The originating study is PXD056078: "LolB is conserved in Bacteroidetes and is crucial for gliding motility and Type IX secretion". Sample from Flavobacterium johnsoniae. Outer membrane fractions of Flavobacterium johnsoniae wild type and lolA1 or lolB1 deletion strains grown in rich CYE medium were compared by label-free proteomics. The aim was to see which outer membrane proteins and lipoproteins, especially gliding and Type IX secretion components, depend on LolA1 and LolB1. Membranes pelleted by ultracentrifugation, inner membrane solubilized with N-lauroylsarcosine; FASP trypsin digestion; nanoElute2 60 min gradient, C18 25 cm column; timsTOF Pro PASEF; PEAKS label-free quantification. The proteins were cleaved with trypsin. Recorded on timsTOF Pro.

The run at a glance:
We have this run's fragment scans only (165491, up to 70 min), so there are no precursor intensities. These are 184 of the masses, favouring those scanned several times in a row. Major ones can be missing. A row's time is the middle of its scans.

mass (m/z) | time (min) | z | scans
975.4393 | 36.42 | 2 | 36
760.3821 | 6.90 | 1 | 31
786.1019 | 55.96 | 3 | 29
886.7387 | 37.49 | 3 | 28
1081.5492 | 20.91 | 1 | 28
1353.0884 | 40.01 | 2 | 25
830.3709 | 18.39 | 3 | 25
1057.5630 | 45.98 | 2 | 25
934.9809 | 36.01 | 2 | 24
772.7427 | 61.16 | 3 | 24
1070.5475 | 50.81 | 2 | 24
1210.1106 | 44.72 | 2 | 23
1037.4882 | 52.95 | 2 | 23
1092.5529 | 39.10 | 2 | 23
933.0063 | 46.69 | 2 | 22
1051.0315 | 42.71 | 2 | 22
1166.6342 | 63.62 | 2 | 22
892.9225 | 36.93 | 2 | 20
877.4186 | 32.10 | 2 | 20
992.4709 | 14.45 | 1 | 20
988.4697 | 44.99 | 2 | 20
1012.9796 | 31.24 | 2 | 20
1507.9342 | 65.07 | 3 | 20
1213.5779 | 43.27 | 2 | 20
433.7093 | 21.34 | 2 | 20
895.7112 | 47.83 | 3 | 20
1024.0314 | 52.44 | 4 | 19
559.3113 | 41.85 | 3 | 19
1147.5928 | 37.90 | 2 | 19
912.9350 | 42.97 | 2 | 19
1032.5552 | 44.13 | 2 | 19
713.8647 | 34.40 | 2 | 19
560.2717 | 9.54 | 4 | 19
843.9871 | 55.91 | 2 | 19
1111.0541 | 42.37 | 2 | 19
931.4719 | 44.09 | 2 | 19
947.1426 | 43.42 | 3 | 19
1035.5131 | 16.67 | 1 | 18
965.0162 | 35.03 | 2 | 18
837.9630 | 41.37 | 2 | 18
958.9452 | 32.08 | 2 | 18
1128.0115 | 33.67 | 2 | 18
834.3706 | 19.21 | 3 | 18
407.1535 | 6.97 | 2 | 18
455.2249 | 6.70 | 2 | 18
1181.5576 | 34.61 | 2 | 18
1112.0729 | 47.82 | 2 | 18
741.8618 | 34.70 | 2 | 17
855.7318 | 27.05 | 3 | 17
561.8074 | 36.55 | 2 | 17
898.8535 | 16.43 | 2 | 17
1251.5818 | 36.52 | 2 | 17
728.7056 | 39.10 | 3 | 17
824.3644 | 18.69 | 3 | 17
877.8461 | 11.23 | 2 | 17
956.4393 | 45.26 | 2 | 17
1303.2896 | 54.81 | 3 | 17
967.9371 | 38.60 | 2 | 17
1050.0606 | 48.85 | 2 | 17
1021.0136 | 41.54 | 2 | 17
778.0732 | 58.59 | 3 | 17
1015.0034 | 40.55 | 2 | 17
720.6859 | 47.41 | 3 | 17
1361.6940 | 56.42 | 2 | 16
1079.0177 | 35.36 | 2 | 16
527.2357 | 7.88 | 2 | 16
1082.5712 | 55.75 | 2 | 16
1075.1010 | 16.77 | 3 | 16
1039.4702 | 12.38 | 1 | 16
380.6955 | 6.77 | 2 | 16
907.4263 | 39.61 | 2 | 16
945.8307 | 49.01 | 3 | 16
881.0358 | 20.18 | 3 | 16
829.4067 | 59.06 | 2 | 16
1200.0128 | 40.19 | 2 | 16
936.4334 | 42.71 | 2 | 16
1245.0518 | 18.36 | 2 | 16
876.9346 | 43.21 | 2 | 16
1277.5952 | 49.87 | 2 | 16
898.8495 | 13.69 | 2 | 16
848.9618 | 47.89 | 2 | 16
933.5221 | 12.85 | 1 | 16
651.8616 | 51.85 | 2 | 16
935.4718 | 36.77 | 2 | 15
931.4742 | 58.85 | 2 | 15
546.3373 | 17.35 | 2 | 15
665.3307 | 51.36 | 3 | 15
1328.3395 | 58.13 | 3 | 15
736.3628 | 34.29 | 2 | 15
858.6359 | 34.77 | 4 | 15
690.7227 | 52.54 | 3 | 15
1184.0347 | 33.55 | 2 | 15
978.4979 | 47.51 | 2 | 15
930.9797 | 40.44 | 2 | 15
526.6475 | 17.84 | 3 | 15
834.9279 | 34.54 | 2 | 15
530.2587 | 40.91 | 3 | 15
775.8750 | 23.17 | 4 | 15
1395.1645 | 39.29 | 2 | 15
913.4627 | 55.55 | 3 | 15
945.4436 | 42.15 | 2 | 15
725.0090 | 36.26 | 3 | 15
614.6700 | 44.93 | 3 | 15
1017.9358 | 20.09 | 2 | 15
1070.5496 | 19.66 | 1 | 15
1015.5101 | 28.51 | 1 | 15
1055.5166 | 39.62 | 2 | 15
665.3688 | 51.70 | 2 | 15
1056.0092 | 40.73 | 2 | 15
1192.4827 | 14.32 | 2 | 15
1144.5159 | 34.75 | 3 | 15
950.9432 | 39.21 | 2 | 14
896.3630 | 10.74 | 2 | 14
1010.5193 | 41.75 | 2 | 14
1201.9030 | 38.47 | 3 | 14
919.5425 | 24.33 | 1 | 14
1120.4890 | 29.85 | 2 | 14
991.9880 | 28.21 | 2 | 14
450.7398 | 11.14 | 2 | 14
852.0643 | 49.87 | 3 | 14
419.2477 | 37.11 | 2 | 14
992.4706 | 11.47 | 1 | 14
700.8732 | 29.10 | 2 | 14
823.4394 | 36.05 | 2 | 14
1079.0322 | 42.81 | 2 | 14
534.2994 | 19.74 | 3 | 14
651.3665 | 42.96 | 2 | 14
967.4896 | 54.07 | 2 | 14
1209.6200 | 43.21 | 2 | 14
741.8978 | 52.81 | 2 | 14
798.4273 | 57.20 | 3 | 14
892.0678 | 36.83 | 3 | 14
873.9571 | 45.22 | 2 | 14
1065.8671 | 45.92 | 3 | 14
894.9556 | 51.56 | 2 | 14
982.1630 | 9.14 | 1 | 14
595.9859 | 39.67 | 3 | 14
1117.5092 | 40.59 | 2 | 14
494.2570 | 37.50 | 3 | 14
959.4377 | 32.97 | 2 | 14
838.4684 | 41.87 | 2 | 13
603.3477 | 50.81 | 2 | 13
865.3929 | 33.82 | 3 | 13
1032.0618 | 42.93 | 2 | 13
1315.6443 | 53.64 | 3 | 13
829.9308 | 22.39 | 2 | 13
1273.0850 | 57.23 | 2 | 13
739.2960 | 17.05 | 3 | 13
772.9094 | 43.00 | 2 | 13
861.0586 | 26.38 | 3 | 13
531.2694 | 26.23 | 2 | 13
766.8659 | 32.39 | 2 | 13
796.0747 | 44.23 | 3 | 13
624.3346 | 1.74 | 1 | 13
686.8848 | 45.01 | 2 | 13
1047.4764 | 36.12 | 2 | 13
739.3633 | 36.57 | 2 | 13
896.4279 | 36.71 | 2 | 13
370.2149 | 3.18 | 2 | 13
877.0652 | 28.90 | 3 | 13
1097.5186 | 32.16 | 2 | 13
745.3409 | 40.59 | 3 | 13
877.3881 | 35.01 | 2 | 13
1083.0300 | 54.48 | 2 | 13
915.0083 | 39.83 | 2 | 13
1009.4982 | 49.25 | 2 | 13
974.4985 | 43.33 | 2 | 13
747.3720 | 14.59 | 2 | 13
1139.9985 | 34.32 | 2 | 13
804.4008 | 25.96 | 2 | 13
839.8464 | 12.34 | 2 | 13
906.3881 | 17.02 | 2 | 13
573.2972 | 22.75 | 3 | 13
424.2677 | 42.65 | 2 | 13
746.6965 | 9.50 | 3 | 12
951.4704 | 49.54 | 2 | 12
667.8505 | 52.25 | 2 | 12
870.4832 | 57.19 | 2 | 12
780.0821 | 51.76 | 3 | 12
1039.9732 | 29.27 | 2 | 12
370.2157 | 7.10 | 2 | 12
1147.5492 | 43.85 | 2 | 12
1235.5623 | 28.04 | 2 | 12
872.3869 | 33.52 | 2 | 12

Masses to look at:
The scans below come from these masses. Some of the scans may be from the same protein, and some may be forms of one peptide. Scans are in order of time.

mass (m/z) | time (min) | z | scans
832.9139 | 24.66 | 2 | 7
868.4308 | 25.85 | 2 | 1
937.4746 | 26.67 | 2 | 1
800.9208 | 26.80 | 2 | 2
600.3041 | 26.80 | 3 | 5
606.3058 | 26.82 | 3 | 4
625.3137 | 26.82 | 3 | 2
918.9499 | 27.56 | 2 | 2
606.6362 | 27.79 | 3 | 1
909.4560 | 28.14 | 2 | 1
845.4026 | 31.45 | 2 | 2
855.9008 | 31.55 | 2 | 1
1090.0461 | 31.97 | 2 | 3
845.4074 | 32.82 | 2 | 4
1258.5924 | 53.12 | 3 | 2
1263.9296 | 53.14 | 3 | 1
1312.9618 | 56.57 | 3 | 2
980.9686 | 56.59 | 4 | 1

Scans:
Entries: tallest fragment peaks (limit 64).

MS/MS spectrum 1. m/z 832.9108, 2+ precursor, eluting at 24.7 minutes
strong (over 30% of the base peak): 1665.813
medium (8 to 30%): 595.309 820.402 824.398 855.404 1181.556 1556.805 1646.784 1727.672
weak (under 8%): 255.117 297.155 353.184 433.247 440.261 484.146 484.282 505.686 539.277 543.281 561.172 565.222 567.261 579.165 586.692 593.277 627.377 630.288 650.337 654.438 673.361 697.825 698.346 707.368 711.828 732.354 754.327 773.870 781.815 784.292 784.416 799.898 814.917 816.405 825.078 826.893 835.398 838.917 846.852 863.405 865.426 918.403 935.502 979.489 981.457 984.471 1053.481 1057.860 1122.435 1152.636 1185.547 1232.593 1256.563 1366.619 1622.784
Assignment: TPATLEAGNDYVAQSK
Posterior probability: 75%
Protein: SusC-like TonB-dependent receptor (Fjoh_4814, A5FAF5), if the peptide is right
Ions assigned: b4-H2O = 353.184, y4 = 433.247, b5 = 484.282, b6-H2O = 595.309, y13++ = 698.346, y15-NH3++ = 773.870, precursor-NH3++ = 824.398, y9 = 981.457, y11 = 1181.556, b12 = 1232.593

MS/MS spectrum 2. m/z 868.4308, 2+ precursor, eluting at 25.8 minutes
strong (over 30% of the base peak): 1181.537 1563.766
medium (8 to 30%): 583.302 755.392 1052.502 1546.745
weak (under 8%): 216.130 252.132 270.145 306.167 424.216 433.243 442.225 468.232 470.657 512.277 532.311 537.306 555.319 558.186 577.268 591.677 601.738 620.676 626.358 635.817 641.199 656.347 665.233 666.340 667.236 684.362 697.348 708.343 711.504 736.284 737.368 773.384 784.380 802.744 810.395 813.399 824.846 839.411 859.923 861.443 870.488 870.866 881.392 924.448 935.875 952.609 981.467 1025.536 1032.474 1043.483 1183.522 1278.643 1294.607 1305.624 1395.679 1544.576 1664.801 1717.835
Assignment: ATPATLEAGNDYVAQSK
Posterior probability: 99%
Protein: SusC-like TonB-dependent receptor (Fjoh_4814, A5FAF5)
Ions assigned: y2-H2O = 216.130, b3-H2O = 252.132, b3 = 270.145, b5-H2O = 424.216, y4 = 433.243, b5 = 442.225, y5 = 532.311, b6-H2O = 537.306, b6 = 555.319, b7-H2O = 666.340, b7 = 684.362, b8 = 755.392, y15-H2O++ = 773.384, y7 = 810.395, precursor-NH3++ = 859.923, y8 = 924.448, y9 = 981.467, y10 = 1052.502, y11 = 1181.537, y12 = 1294.607, y13 = 1395.679, y15-NH3 = 1546.745, y15 = 1563.766, y16 = 1664.801

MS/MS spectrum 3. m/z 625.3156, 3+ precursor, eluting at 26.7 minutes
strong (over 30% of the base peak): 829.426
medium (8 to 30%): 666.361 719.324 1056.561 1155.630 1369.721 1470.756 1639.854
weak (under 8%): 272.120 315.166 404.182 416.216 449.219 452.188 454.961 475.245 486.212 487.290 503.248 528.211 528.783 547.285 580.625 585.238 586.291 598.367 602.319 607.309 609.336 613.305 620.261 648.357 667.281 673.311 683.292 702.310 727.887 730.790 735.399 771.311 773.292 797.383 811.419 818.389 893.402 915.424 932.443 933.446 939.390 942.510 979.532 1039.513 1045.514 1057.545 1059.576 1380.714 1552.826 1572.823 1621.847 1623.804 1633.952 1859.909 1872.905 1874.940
Assignment: SESTTNVVNIYGNYK[Carbamidomethyl]K
Posterior probability: 65%
Other contenders: SESTTNVVNIYGNYKK[Carbamidomethyl] 5%
Too few site-determining ions to place the modification firmly.
Protein: SusC-like TonB-dependent receptor (Fjoh_4814, A5FAF5), if the peptide is right
Ions assigned, taking the likeliest candidate: internal TNV = 315.166, internal STTN = 404.182, internal TTNV = 416.216, y8++ = 528.783, y4 = 609.336, b6 = 620.261, y5 = 666.361, b7-NH3 = 702.310, b7 = 719.324, y12++ = 735.399, b8 = 818.389, y6 = 829.426, b9-NH3 = 915.424, b9 = 932.443, y7 = 942.510, y8-NH3 = 1039.513, b10 = 1045.514, y8 = 1056.561, y9 = 1155.630, y13-H2O = 1552.826, y14-H2O = 1639.854

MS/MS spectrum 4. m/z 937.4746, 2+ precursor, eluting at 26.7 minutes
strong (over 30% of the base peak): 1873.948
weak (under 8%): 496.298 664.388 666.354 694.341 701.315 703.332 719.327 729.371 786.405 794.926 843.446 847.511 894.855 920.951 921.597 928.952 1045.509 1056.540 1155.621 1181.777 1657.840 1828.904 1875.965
Assignment: SESTTNVVNIYGNYK[Carbamidomethyl]K
Posterior probability: 35%
Protein: SusC-like TonB-dependent receptor (Fjoh_4814, A5FAF5), if the peptide is right
Ions assigned: y5 = 666.354, b7-H2O = 701.315, b7 = 719.327, precursor-NH3++ = 928.952, b10 = 1045.509, y8 = 1056.540, y9 = 1155.621, y14 = 1657.840

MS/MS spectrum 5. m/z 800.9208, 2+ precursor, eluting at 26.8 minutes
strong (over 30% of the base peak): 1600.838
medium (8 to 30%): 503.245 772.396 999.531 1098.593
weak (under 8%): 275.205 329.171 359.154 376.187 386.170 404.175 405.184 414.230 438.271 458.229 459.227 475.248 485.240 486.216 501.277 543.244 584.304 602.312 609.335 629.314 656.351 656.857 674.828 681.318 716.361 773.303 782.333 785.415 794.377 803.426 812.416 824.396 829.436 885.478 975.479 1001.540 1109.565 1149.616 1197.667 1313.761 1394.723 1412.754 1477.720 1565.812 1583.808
Assignment: STTNVVNIYGNYKK
Posterior probability: 99%
Protein: SusC-like TonB-dependent receptor (Fjoh_4814, A5FAF5)
Ions assigned: y2 = 275.205, b4-H2O = 386.170, b4 = 404.175, y3 = 438.271, a5 = 475.248, b5-H2O = 485.240, b5-NH3 = 486.216, b5 = 503.245, b6-H2O = 584.304, b6 = 602.312, y5 = 609.335, y11++ = 656.351, b7 = 716.361, y6 = 772.396, b8-NH3 = 812.416, b8 = 829.436, y7 = 885.478, b9-NH3 = 975.479, y8 = 999.531, y9 = 1098.593, y10 = 1197.667, y12-H2O = 1394.723, y12 = 1412.754, precursor = 1600.838

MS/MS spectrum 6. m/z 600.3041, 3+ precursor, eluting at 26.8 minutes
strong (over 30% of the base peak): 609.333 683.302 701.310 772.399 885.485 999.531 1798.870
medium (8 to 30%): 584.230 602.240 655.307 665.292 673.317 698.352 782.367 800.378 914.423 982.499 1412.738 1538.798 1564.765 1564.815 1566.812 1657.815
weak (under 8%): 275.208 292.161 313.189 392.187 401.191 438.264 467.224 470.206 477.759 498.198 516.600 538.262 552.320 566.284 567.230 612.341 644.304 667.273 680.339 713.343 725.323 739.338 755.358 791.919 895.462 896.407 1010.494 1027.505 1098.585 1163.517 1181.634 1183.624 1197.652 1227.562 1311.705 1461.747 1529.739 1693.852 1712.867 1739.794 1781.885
Assignment: SEST[Dehydrated]TNVVNIYGNYKK
Posterior probability: 40%
Other contenders: SES[Dehydrated]TTNVVNIYGNYKK 30%; SESTT[Dehydrated]NVVNIYGNYKK 15%
Too few site-determining ions to place the modification firmly.
Protein: SusC-like TonB-dependent receptor (Fjoh_4814, A5FAF5)
Ions assigned, taking the likeliest candidate: y2 = 275.208, internal NVV = 313.189, y3 = 438.264, internal YGNY = 498.198, y4 = 552.320, b6-H2O = 584.230, b6 = 602.240, y5 = 609.333, a7 = 673.317, b7-H2O = 683.302, b7 = 701.310, y6-NH3 = 755.358, y6 = 772.399, b8-H2O = 782.367, y14++ = 791.919, b8 = 800.378, y7 = 885.485, b9-H2O = 896.407, b9 = 914.423, y8-NH3 = 982.499, y8 = 999.531, b10-NH3 = 1010.494, b10 = 1027.505, y9 = 1098.585, y10 = 1197.652, y11 = 1311.705, y12 = 1412.738, y14-H2O = 1564.815, y15-H2O = 1693.852

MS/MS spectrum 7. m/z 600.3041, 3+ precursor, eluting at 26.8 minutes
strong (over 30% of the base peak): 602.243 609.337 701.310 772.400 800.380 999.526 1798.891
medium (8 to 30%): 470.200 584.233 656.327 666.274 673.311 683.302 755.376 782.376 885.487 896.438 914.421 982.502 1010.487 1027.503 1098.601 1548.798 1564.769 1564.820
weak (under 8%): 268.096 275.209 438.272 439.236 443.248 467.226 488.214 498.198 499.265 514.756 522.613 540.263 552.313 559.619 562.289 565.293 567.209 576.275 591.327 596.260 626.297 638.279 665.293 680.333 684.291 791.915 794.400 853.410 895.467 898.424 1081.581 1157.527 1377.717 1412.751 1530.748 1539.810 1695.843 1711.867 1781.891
Relative to scan 5, this peptide measures about 198.06 Da heavier. The peaks in common include scan 5's y2, y3, y5, y6, y7, y8, y9 and y12. Shifted by that mass: scan 5's b4 to 602.243 (b6 here), b5 to 701.310 (b7 here), b6 to 800.380 (b8 here), b7 to 914.421 (b9 here), b8 to 1027.503 (b10 here).
Assignment: SES[Dehydrated]TTNVVNIYGNYKK
Posterior probability: 60%
Other contenders: SEST[Dehydrated]TNVVNIYGNYKK 15%; SESTT[Dehydrated]NVVNIYGNYKK 10%
Too few site-determining ions to place the modification firmly.
Protein: SusC-like TonB-dependent receptor (Fjoh_4814, A5FAF5)
Ions assigned, taking the likeliest candidate: b3-H2O = 268.096, y2 = 275.209, y3 = 438.272, y7++ = 443.248, internal YGNY = 498.198, y4 = 552.313, b6-H2O = 584.233, b6 = 602.243, y5 = 609.337, b7-H2O = 683.302, b7-NH3 = 684.291, b7 = 701.310, y6-NH3 = 755.376, y6 = 772.400, b8-H2O = 782.376, y14++ = 791.915, b8 = 800.380, y7 = 885.487, b9 = 914.421, y8-NH3 = 982.502, y8 = 999.526, b10-NH3 = 1010.487, b10 = 1027.503, y9-NH3 = 1081.581, y9 = 1098.601, y12 = 1412.751, y14-H2O = 1564.820, y15 = 1711.867, precursor = 1798.891

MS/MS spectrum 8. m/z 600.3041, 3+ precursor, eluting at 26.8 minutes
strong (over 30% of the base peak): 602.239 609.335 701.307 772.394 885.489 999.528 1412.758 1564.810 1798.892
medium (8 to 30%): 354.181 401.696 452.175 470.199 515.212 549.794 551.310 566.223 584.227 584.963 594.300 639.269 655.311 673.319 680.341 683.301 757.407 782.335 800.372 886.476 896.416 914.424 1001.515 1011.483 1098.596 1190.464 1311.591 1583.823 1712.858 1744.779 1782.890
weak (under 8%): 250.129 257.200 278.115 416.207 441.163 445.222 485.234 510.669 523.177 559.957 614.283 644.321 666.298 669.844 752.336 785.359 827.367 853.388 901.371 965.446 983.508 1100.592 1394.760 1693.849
Assignment: SES[Dehydrated]TTNVVNIYGNYKK
Posterior probability: 40%
Other contenders: S[Dehydrated]ESTTNVVNIYGNYKK 25%; SE[Dehydrated]STTNVVNIYGNYKK 15%
Too few site-determining ions to place the modification firmly.
Protein: SusC-like TonB-dependent receptor (Fjoh_4814, A5FAF5)
Ions assigned, taking the likeliest candidate: internal NY = 278.115, y9++ = 549.794, b6-H2O = 584.227, precursor-H2O+++ = 594.300, b6 = 602.239, y5 = 609.335, a7 = 673.319, b7-H2O = 683.301, b7 = 701.307, y13++ = 757.407, y6 = 772.394, b8 = 800.372, y7 = 885.489, b9-H2O = 896.416, b9 = 914.424, y8 = 999.528, y9 = 1098.596, y12-H2O = 1394.760, y12 = 1412.758, y14-H2O = 1564.810, y15-H2O = 1693.849, precursor = 1798.892

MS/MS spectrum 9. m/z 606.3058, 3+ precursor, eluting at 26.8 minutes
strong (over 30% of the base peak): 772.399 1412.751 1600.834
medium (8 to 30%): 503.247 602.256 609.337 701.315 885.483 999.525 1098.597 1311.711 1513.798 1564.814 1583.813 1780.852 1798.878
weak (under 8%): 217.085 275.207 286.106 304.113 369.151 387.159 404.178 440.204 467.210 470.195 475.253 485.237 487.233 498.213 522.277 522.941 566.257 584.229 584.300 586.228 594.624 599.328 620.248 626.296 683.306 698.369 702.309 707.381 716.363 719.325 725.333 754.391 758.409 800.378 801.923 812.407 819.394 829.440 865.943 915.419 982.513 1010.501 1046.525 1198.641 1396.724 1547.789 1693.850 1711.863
Compared with scan 5, the neutral mass is about 216.07 Da heavier. The peaks in common include scan 5's y2, y5, y6, y7, y8, y9 and y12. Moved by the same mass: that scan's b4 to 620.248 (b6 here), b5 to 719.325 (b7 here).
Assignment: SESTTNVVNIYGNYKK
Posterior probability: 99%
Protein: SusC-like TonB-dependent receptor (Fjoh_4814, A5FAF5)
Ions assigned: b2 = 217.085, y2 = 275.207, b3-H2O = 286.106, b3 = 304.113, internal STTN = 404.178, y10++ = 599.328, y5 = 609.337, b6 = 620.248, y12-NH3++ = 698.369, b7-H2O = 701.315, b7 = 719.325, y6 = 772.399, b8-H2O = 800.378, y7 = 885.483, b9-NH3 = 915.419, y8-NH3 = 982.513, y8 = 999.525, y9 = 1098.597, y11 = 1311.711, y12 = 1412.751, y13 = 1513.798, y14-NH3 = 1583.813, y14 = 1600.834, y15-H2O = 1711.863

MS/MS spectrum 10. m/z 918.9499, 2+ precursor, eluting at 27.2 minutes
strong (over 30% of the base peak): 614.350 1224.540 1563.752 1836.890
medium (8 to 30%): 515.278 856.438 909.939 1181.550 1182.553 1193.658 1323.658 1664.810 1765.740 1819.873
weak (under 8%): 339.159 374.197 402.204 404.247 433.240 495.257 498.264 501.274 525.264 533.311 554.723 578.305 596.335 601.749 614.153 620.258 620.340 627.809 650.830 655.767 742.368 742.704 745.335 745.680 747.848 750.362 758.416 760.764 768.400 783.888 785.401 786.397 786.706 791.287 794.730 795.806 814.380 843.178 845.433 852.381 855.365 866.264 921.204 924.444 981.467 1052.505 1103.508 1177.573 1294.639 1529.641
Relative to scan 2, the neutral mass is about 101.04 Da heavier. Recurring here: scan 2's y4, y8, y9, y10, y11, y15 and y16. Moved by the same mass: that scan's b7 to 785.401 (b8 here), b8 to 856.438 (b9 here).
Assignment: TATPATLEAGNDYVAQSK
Posterior probability: 90%
Protein: SusC-like TonB-dependent receptor (Fjoh_4814, A5FAF5)
Ions assigned: y4 = 433.240, y5-NH3 = 515.278, b6-H2O = 525.264, b8 = 785.401, b9 = 856.438, precursor-H2O++ = 909.939, y8 = 924.444, y9 = 981.467, y10 = 1052.505, y11 = 1181.550, y11 isotope = 1182.553, y12 = 1294.639, y15 = 1563.752, y16 = 1664.810, precursor = 1836.890

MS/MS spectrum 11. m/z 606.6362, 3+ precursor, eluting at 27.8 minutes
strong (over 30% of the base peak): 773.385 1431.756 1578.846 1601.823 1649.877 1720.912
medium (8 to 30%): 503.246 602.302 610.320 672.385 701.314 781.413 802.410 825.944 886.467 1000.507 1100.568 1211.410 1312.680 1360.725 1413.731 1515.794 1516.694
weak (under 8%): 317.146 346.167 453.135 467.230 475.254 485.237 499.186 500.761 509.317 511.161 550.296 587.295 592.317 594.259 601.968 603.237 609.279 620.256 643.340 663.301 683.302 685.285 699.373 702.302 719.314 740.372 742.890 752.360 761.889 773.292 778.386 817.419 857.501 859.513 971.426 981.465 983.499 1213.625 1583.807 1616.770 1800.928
Relative to scan 9, the neutral mass is about 0.99 Da heavier. Recurring here: that scan's b6 and b7. Shifted by that mass: scan 9's y5 to 610.320, y6 to 773.385, y7 to 886.467, y8 to 1000.507, y11 to 1312.680.
Assignment: SESTTNVVNIYGN[Deamidated]YKK
Posterior probability: 90%
Protein: SusC-like TonB-dependent receptor (Fjoh_4814, A5FAF5)
Ions assigned: internal TTN = 317.146, internal YGN[Deamidated]Y = 499.186, y8++ = 500.761, y9++ = 550.296, b6-NH3 = 603.237, y5 = 610.320, b6 = 620.256, b7-H2O = 701.314, b7-NH3 = 702.302, b7 = 719.314, y6 = 773.385, y7 = 886.467, y8-NH3 = 983.499, y8 = 1000.507, y11 = 1312.680, y12 = 1413.731, y14-H2O = 1583.807, y14 = 1601.823

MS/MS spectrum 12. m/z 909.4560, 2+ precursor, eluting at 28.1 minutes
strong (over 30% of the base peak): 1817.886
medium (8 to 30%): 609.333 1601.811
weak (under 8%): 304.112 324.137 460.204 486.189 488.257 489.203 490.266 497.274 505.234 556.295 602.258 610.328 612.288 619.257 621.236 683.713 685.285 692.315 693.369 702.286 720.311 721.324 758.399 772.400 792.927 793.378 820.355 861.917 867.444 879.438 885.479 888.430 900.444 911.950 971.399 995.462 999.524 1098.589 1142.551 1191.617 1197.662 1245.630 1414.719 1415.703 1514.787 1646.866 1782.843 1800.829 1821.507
Against scan 9, the neutral mass is about 1.00 Da heavier. Shared peaks include scan 9's b3, y5, y6, y7, y8 and y9. Shifted by that mass: that scan's b6 to 621.236, b7 to 720.311, y13 to 1514.787, y14 to 1601.811.
Assignment: SESTTN[Deamidated]VVNIYGNYKK
Posterior probability: 95%
Protein: SusC-like TonB-dependent receptor (Fjoh_4814, A5FAF5)
Ions assigned: b3 = 304.112, internal VNIY = 490.266, y5 = 609.333, b6 = 621.236, b7-H2O = 702.286, b7 = 720.311, y6 = 772.400, y7 = 885.479, precursor-H2O++ = 900.444, y8 = 999.524, y9 = 1098.589, y10 = 1197.662, y13 = 1514.787, y14 = 1601.811, precursor = 1817.886

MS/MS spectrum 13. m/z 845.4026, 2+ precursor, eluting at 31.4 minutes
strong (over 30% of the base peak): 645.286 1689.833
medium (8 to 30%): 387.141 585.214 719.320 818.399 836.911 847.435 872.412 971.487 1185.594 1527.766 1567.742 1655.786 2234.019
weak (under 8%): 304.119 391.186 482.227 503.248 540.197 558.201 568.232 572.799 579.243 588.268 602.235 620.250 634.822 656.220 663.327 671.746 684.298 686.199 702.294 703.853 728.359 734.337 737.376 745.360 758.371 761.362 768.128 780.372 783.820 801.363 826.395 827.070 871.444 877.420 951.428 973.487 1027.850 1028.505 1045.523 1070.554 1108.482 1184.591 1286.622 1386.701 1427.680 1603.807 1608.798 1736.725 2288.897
Against scan 11, this peptide measures about 128.10 Da lighter. Shared peaks include that scan's b6 and b7. Moved by the same mass: that scan's y5 to 482.227 (y4 here), y6 to 645.286 (y5 here), y7 to 758.371 (y6 here), y8 to 872.412 (y7 here), y11 to 1184.591 (y10 here).
Assignment: SESTTNVVNIYGN[Deamidated]YK
Posterior probability: 90%
Protein: SusC-like TonB-dependent receptor (Fjoh_4814, A5FAF5)
Ions assigned: b3 = 304.119, y4 = 482.227, b6-H2O = 602.235, b6 = 620.250, y11-NH3++ = 634.822, y5 = 645.286, b7-NH3 = 702.294, b7 = 719.320, y13-H2O++ = 728.359, y13++ = 737.376, y6 = 758.371, b8-NH3 = 801.363, b8 = 818.399, y7 = 872.412, y8 = 971.487, b10-NH3 = 1028.505, b10 = 1045.523, y9 = 1070.554, y10 = 1184.591, y10 isotope = 1185.594, y12 = 1386.701

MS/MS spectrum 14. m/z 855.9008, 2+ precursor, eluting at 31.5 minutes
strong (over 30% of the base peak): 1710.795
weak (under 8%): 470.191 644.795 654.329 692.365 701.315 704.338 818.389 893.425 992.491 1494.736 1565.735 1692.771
Assignment: unassigned

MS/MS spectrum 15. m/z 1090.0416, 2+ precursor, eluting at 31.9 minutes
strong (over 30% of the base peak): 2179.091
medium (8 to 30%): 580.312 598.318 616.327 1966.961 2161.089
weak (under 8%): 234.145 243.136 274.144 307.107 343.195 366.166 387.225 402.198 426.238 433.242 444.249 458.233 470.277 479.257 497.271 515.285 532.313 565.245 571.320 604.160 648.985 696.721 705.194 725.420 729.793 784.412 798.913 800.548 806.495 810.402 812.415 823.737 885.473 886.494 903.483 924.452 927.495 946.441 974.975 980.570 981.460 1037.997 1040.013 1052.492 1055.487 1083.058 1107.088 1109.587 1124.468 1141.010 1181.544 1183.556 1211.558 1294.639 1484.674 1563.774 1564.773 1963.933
Relative to scan 10, this peptide measures about 342.18 Da heavier. The peaks in common include scan 10's y4, y8, y9, y10, y11, y12 and y15.
Assignment: TIQTATPATLEAGNDYVAQSK
Posterior probability: 99%
Protein: SusC-like TonB-dependent receptor (Fjoh_4814, A5FAF5)
Ions assigned: y2 = 234.145, b3 = 343.195, internal QTAT = 402.198, b4-H2O = 426.238, y4 = 433.242, b4 = 444.249, b5-H2O = 497.271, b5 = 515.285, y5 = 532.313, b6-H2O = 598.318, b6 = 616.327, b8 = 784.412, y7 = 810.402, b9 = 885.473, y8 = 924.452, y9 = 981.460, y10 = 1052.492, b11-H2O = 1109.587, y11 = 1181.544, y12 = 1294.639, y15 = 1563.774, y15 isotope = 1564.773, precursor = 2179.091

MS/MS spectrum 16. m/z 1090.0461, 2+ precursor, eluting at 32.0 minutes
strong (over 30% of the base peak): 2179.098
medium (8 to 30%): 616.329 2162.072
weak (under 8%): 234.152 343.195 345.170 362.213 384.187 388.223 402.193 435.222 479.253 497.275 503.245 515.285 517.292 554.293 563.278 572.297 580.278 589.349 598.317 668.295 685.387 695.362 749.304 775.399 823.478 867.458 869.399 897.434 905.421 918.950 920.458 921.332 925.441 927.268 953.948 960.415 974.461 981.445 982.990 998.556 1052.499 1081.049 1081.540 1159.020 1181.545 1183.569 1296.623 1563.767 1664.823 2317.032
The same precursor as scan 15 and at about the same time. The peaks in common include that scan's b3, b5, b6, y9, y10, y11 and y15.
Assignment: TIQTATPATLEAGNDYVAQSK
Posterior probability: 90%
Protein: SusC-like TonB-dependent receptor (Fjoh_4814, A5FAF5)
Ions assigned: b3 = 343.195, y3-NH3 = 345.170, b5-H2O = 497.275, b5 = 515.285, b6-H2O = 598.317, b6 = 616.329, y6 = 695.362, b9-H2O = 867.458, y18++ = 918.950, y19-NH3++ = 974.461, y9 = 981.445, y19++ = 982.990, b10 = 998.556, y10 = 1052.499, precursor-H2O++ = 1081.049, precursor-NH3++ = 1081.540, y11 = 1181.545, y15 = 1563.767, y16 = 1664.823, precursor = 2179.098

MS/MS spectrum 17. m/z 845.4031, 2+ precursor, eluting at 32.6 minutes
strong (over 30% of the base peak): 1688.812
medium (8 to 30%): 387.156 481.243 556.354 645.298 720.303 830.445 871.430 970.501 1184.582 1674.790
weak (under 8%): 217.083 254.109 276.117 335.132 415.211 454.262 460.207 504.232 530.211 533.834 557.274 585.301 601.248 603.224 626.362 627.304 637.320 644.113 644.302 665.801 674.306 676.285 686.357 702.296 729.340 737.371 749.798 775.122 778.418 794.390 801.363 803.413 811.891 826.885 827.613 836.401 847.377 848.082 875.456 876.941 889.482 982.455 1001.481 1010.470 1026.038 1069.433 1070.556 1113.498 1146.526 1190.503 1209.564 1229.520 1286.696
Against scan 12, the neutral mass is about 128.11 Da lighter. Shared peaks include that scan's b7. Shifted by that mass: that scan's y6 to 644.302 (y5 here), y8 to 871.430 (y7 here), y9 to 970.501 (y8 here).
Assignment: SESTTN[Deamidated]VVNIYGNYK
Posterior probability: 60%
Protein: SusC-like TonB-dependent receptor (Fjoh_4814, A5FAF5), if the peptide is right
Ions assigned: b2 = 217.083, a3 = 276.117, b4-H2O = 387.156, y4 = 481.243, b6-H2O = 603.224, y5 = 644.302, b7-H2O = 702.296, b7 = 720.303, y13++ = 737.371, b8-H2O = 801.363, precursor-H2O++ = 836.401, y7 = 871.430, y8 = 970.501, y10 = 1184.582, b11 = 1209.564

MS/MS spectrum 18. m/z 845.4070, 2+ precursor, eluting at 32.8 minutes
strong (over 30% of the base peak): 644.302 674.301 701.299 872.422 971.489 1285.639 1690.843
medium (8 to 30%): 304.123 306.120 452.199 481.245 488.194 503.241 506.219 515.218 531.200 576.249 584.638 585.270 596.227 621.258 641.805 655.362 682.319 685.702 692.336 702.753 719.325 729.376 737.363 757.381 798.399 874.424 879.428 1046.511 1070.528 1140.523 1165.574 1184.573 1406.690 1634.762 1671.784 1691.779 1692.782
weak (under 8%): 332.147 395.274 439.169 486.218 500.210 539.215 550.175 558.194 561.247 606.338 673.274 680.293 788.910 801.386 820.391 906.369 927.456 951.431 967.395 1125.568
Same precursor as scan 13. A modification may sit on another residue here, which would move the fragments between the two sites. The peaks in common include that scan's b7, y7, y8, y10 and y13++.
Assignment: SESTTNVVN[Deamidated]IYGNYK
Posterior probability: 99%
Protein: SusC-like TonB-dependent receptor (Fjoh_4814, A5FAF5)
Ions assigned: y4 = 481.245, b5-H2O = 488.194, b5 = 506.219, y5 = 644.302, b7-H2O = 701.299, b7 = 719.325, y13++ = 737.363, y6 = 757.381, y7 = 872.422, y8 = 971.489, b10 = 1046.511, y10 = 1184.573, y11 = 1285.639

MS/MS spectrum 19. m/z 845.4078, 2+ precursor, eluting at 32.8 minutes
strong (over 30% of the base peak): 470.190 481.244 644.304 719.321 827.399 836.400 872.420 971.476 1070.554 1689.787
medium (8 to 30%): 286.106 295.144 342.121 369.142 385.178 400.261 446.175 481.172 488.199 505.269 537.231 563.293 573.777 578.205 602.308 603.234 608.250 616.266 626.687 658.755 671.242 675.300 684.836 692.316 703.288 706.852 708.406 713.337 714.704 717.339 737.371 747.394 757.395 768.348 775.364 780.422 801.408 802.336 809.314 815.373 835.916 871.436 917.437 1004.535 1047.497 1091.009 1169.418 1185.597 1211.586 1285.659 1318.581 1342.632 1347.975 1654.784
Same precursor as scan 18 and at about the same time. The peaks in common include that scan's b7, y4, y5, y6, y7, y8, y11 and y13++.
Assignment: SESTTNVVN[Deamidated]IYGNYK
Posterior probability: 99%
Protein: SusC-like TonB-dependent receptor (Fjoh_4814, A5FAF5)
Ions assigned: b3-H2O = 286.106, y4 = 481.244, b5-H2O = 488.199, b6-NH3 = 603.234, y5 = 644.304, y12-H2O++ = 684.836, b7 = 719.321, y13++ = 737.371, y6 = 757.395, precursor-H2O++ = 836.400, y7 = 872.420, y8 = 971.476, y9 = 1070.554, y11 = 1285.659

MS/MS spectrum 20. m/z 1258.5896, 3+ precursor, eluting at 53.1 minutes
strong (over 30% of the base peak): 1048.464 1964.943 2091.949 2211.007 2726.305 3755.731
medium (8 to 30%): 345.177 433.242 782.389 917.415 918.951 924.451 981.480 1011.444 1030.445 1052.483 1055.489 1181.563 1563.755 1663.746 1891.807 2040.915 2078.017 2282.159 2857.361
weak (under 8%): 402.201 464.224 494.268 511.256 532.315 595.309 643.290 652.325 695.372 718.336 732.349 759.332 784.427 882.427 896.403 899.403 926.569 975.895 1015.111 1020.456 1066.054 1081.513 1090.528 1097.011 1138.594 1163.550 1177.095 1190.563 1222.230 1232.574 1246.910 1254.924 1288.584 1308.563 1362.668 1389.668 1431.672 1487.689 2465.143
Compared with scan 16, the neutral mass is about 1594.67 Da heavier. The peaks in common include scan 16's y6, y10, y11, y15 and y18++. Shifted by that mass: scan 16's b6 to 2211.007 (b20 here).
Assignment: LAWDSWSAMPYDATTIQTATPATLEAGNDYVAQSK
Posterior probability: 90%
Protein: SusC-like TonB-dependent receptor (Fjoh_4814, A5FAF5)
Ions assigned: y3-NH3 = 345.177, internal QTAT = 402.201, y4 = 433.242, y5 = 532.315, y6 = 695.372, b6 = 759.332, y15++ = 782.389, b8-H2O = 899.403, b8 = 917.415, y18++ = 918.951, y8 = 924.451, y9 = 981.480, a9 = 1020.456, b9-H2O = 1030.445, b9 = 1048.464, y10 = 1052.483, y21-NH3++ = 1081.513, y11-H2O = 1163.550, y11 = 1181.563, b11 = 1308.563, y15 = 1563.755, y19 = 1964.943, y20 = 2078.017, b19-H2O = 2091.949, b20 = 2211.007, y26 = 2726.305, y27 = 2857.361

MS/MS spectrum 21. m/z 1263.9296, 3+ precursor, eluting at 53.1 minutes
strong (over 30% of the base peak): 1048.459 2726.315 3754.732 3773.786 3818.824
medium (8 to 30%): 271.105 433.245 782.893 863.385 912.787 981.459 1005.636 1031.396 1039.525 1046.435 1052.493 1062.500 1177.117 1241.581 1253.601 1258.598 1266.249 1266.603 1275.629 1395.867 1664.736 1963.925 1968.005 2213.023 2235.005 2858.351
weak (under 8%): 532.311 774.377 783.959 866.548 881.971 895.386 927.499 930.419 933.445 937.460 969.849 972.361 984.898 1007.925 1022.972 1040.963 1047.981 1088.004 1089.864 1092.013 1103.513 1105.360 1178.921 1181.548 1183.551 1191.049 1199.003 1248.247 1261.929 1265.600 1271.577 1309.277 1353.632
Assignment: LAWDSWSAM[Oxidation]PYDATTIQTATPATLEAGNDYVAQSK
Posterior probability: 25%
Other contenders: LAW[Oxidation]DSWSAMPYDATTIQTATPATLEAGNDYVAQSK 15%; LAWDSW[Oxidation]SAMPYDATTIQTATPATLEAGNDYVAQSK 15%
Too few site-determining ions to place the modification firmly.
Protein: SusC-like TonB-dependent receptor (Fjoh_4814, A5FAF5), if the peptide is right
Ions assigned, taking the likeliest candidate: y4 = 433.245, y5 = 532.311, y9 = 981.459, y20++ = 1039.525, b9-H2O = 1046.435, y10 = 1052.493, y11 = 1181.548, y26 = 2726.315

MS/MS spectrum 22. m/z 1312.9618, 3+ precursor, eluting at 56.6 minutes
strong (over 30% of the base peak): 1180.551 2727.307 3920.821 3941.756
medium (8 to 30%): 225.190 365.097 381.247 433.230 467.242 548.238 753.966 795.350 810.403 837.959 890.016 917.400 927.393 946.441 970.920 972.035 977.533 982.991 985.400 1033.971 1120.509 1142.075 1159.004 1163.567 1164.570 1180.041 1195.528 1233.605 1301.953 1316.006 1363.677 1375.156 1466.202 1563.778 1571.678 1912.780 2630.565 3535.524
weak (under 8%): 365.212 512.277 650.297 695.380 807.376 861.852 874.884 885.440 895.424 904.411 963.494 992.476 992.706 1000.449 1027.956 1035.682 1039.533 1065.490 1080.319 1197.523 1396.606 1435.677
Assignment: FLAWDSWSAM[Oxidation]PYDATTIQTATPATLEAGNDYVAQSK
Posterior probability: 55%
Protein: SusC-like TonB-dependent receptor (Fjoh_4814, A5FAF5), if the peptide is right
Ions assigned: y6 = 695.380, y7 = 810.403, y19++ = 982.991, y20++ = 1039.533, y24++ = 1233.605, y26++ = 1363.677, y15 = 1563.778

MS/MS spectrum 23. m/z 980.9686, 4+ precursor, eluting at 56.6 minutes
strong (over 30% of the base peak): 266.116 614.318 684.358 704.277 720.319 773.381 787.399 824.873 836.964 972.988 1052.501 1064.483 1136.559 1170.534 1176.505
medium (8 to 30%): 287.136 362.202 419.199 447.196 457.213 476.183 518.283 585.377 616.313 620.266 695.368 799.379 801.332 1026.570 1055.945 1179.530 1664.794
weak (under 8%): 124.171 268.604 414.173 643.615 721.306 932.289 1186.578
Compared with scan 16, this peptide measures about 1741.77 Da heavier. Shared peaks include scan 16's y6, y10 and y16.
Assignment: FLAWDSWSAMPYDATTIQTATPATLEAGNDYVAQSK
Posterior probability: 60%
Protein: SusC-like TonB-dependent receptor (Fjoh_4814, A5FAF5), if the peptide is right
Ions assigned: internal AQS = 287.136, y3 = 362.202, b4 = 518.283, y6 = 695.368, y15-H2O++ = 773.381, y10 = 1052.501, b9 = 1064.483, y16 = 1664.794

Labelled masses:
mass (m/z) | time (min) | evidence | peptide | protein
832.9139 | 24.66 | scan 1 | TPATLEAGNDYVAQSK (uncertain) | SusC-like TonB-dependent receptor (A5FAF5), if the peptide is right
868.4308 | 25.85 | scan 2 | ATPATLEAGNDYVAQSK | SusC-like TonB-dependent receptor (A5FAF5)
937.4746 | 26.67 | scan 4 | SESTTNVVNIYGNYK[Carbamidomethyl]K (only a guess) | SusC-like TonB-dependent receptor (A5FAF5), if the peptide is right
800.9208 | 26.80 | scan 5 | STTNVVNIYGNYKK | SusC-like TonB-dependent receptor (A5FAF5)
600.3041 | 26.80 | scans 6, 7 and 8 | SES[Dehydrated]TTNVVNIYGNYKK (site uncertain) | SusC-like TonB-dependent receptor (A5FAF5)
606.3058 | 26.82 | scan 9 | SESTTNVVNIYGNYKK | SusC-like TonB-dependent receptor (A5FAF5)
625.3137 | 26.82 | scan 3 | SESTTNVVNIYGNYK[Carbamidomethyl]K (uncertain) | SusC-like TonB-dependent receptor (A5FAF5), if the peptide is right
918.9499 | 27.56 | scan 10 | TATPATLEAGNDYVAQSK | SusC-like TonB-dependent receptor (A5FAF5)
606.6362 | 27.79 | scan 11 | SESTTNVVNIYGN[Deamidated]YKK | SusC-like TonB-dependent receptor (A5FAF5)
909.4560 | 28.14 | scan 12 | SESTTN[Deamidated]VVNIYGNYKK | SusC-like TonB-dependent receptor (A5FAF5)
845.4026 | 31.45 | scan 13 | SESTTNVVNIYGN[Deamidated]YK | SusC-like TonB-dependent receptor (A5FAF5)
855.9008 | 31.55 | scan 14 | not assigned | -
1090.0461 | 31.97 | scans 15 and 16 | TIQTATPATLEAGNDYVAQSK | SusC-like TonB-dependent receptor (A5FAF5)
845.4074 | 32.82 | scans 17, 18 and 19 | SESTTNVVN[Deamidated]IYGNYK | SusC-like TonB-dependent receptor (A5FAF5)
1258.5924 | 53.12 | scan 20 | LAWDSWSAMPYDATTIQTATPATLEAGNDYVAQSK | SusC-like TonB-dependent receptor (A5FAF5)
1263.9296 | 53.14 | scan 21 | LAWDSWSAM[Oxidation]PYDATTIQTATPATLEAGNDYVAQSK (only a guess) | SusC-like TonB-dependent receptor (A5FAF5), if the peptide is right
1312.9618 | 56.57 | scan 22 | FLAWDSWSAM[Oxidation]PYDATTIQTATPATLEAGNDYVAQSK (uncertain) | SusC-like TonB-dependent receptor (A5FAF5), if the peptide is right
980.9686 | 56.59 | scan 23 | FLAWDSWSAMPYDATTIQTATPATLEAGNDYVAQSK (uncertain) | SusC-like TonB-dependent receptor (A5FAF5), if the peptide is right

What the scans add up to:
- Scans 2, 5, 6, 7, 8, 9, 10, 11, 12, 13, 15, 16, 18, 19 and 20: 7 peptides of SusC-like TonB-dependent receptor (Fjoh_4814, A5FAF5). These scans cover residues 503-553 of its 1095 residues. Scans 1, 3, 4, 17, 21, 22 and 23 may belong here too.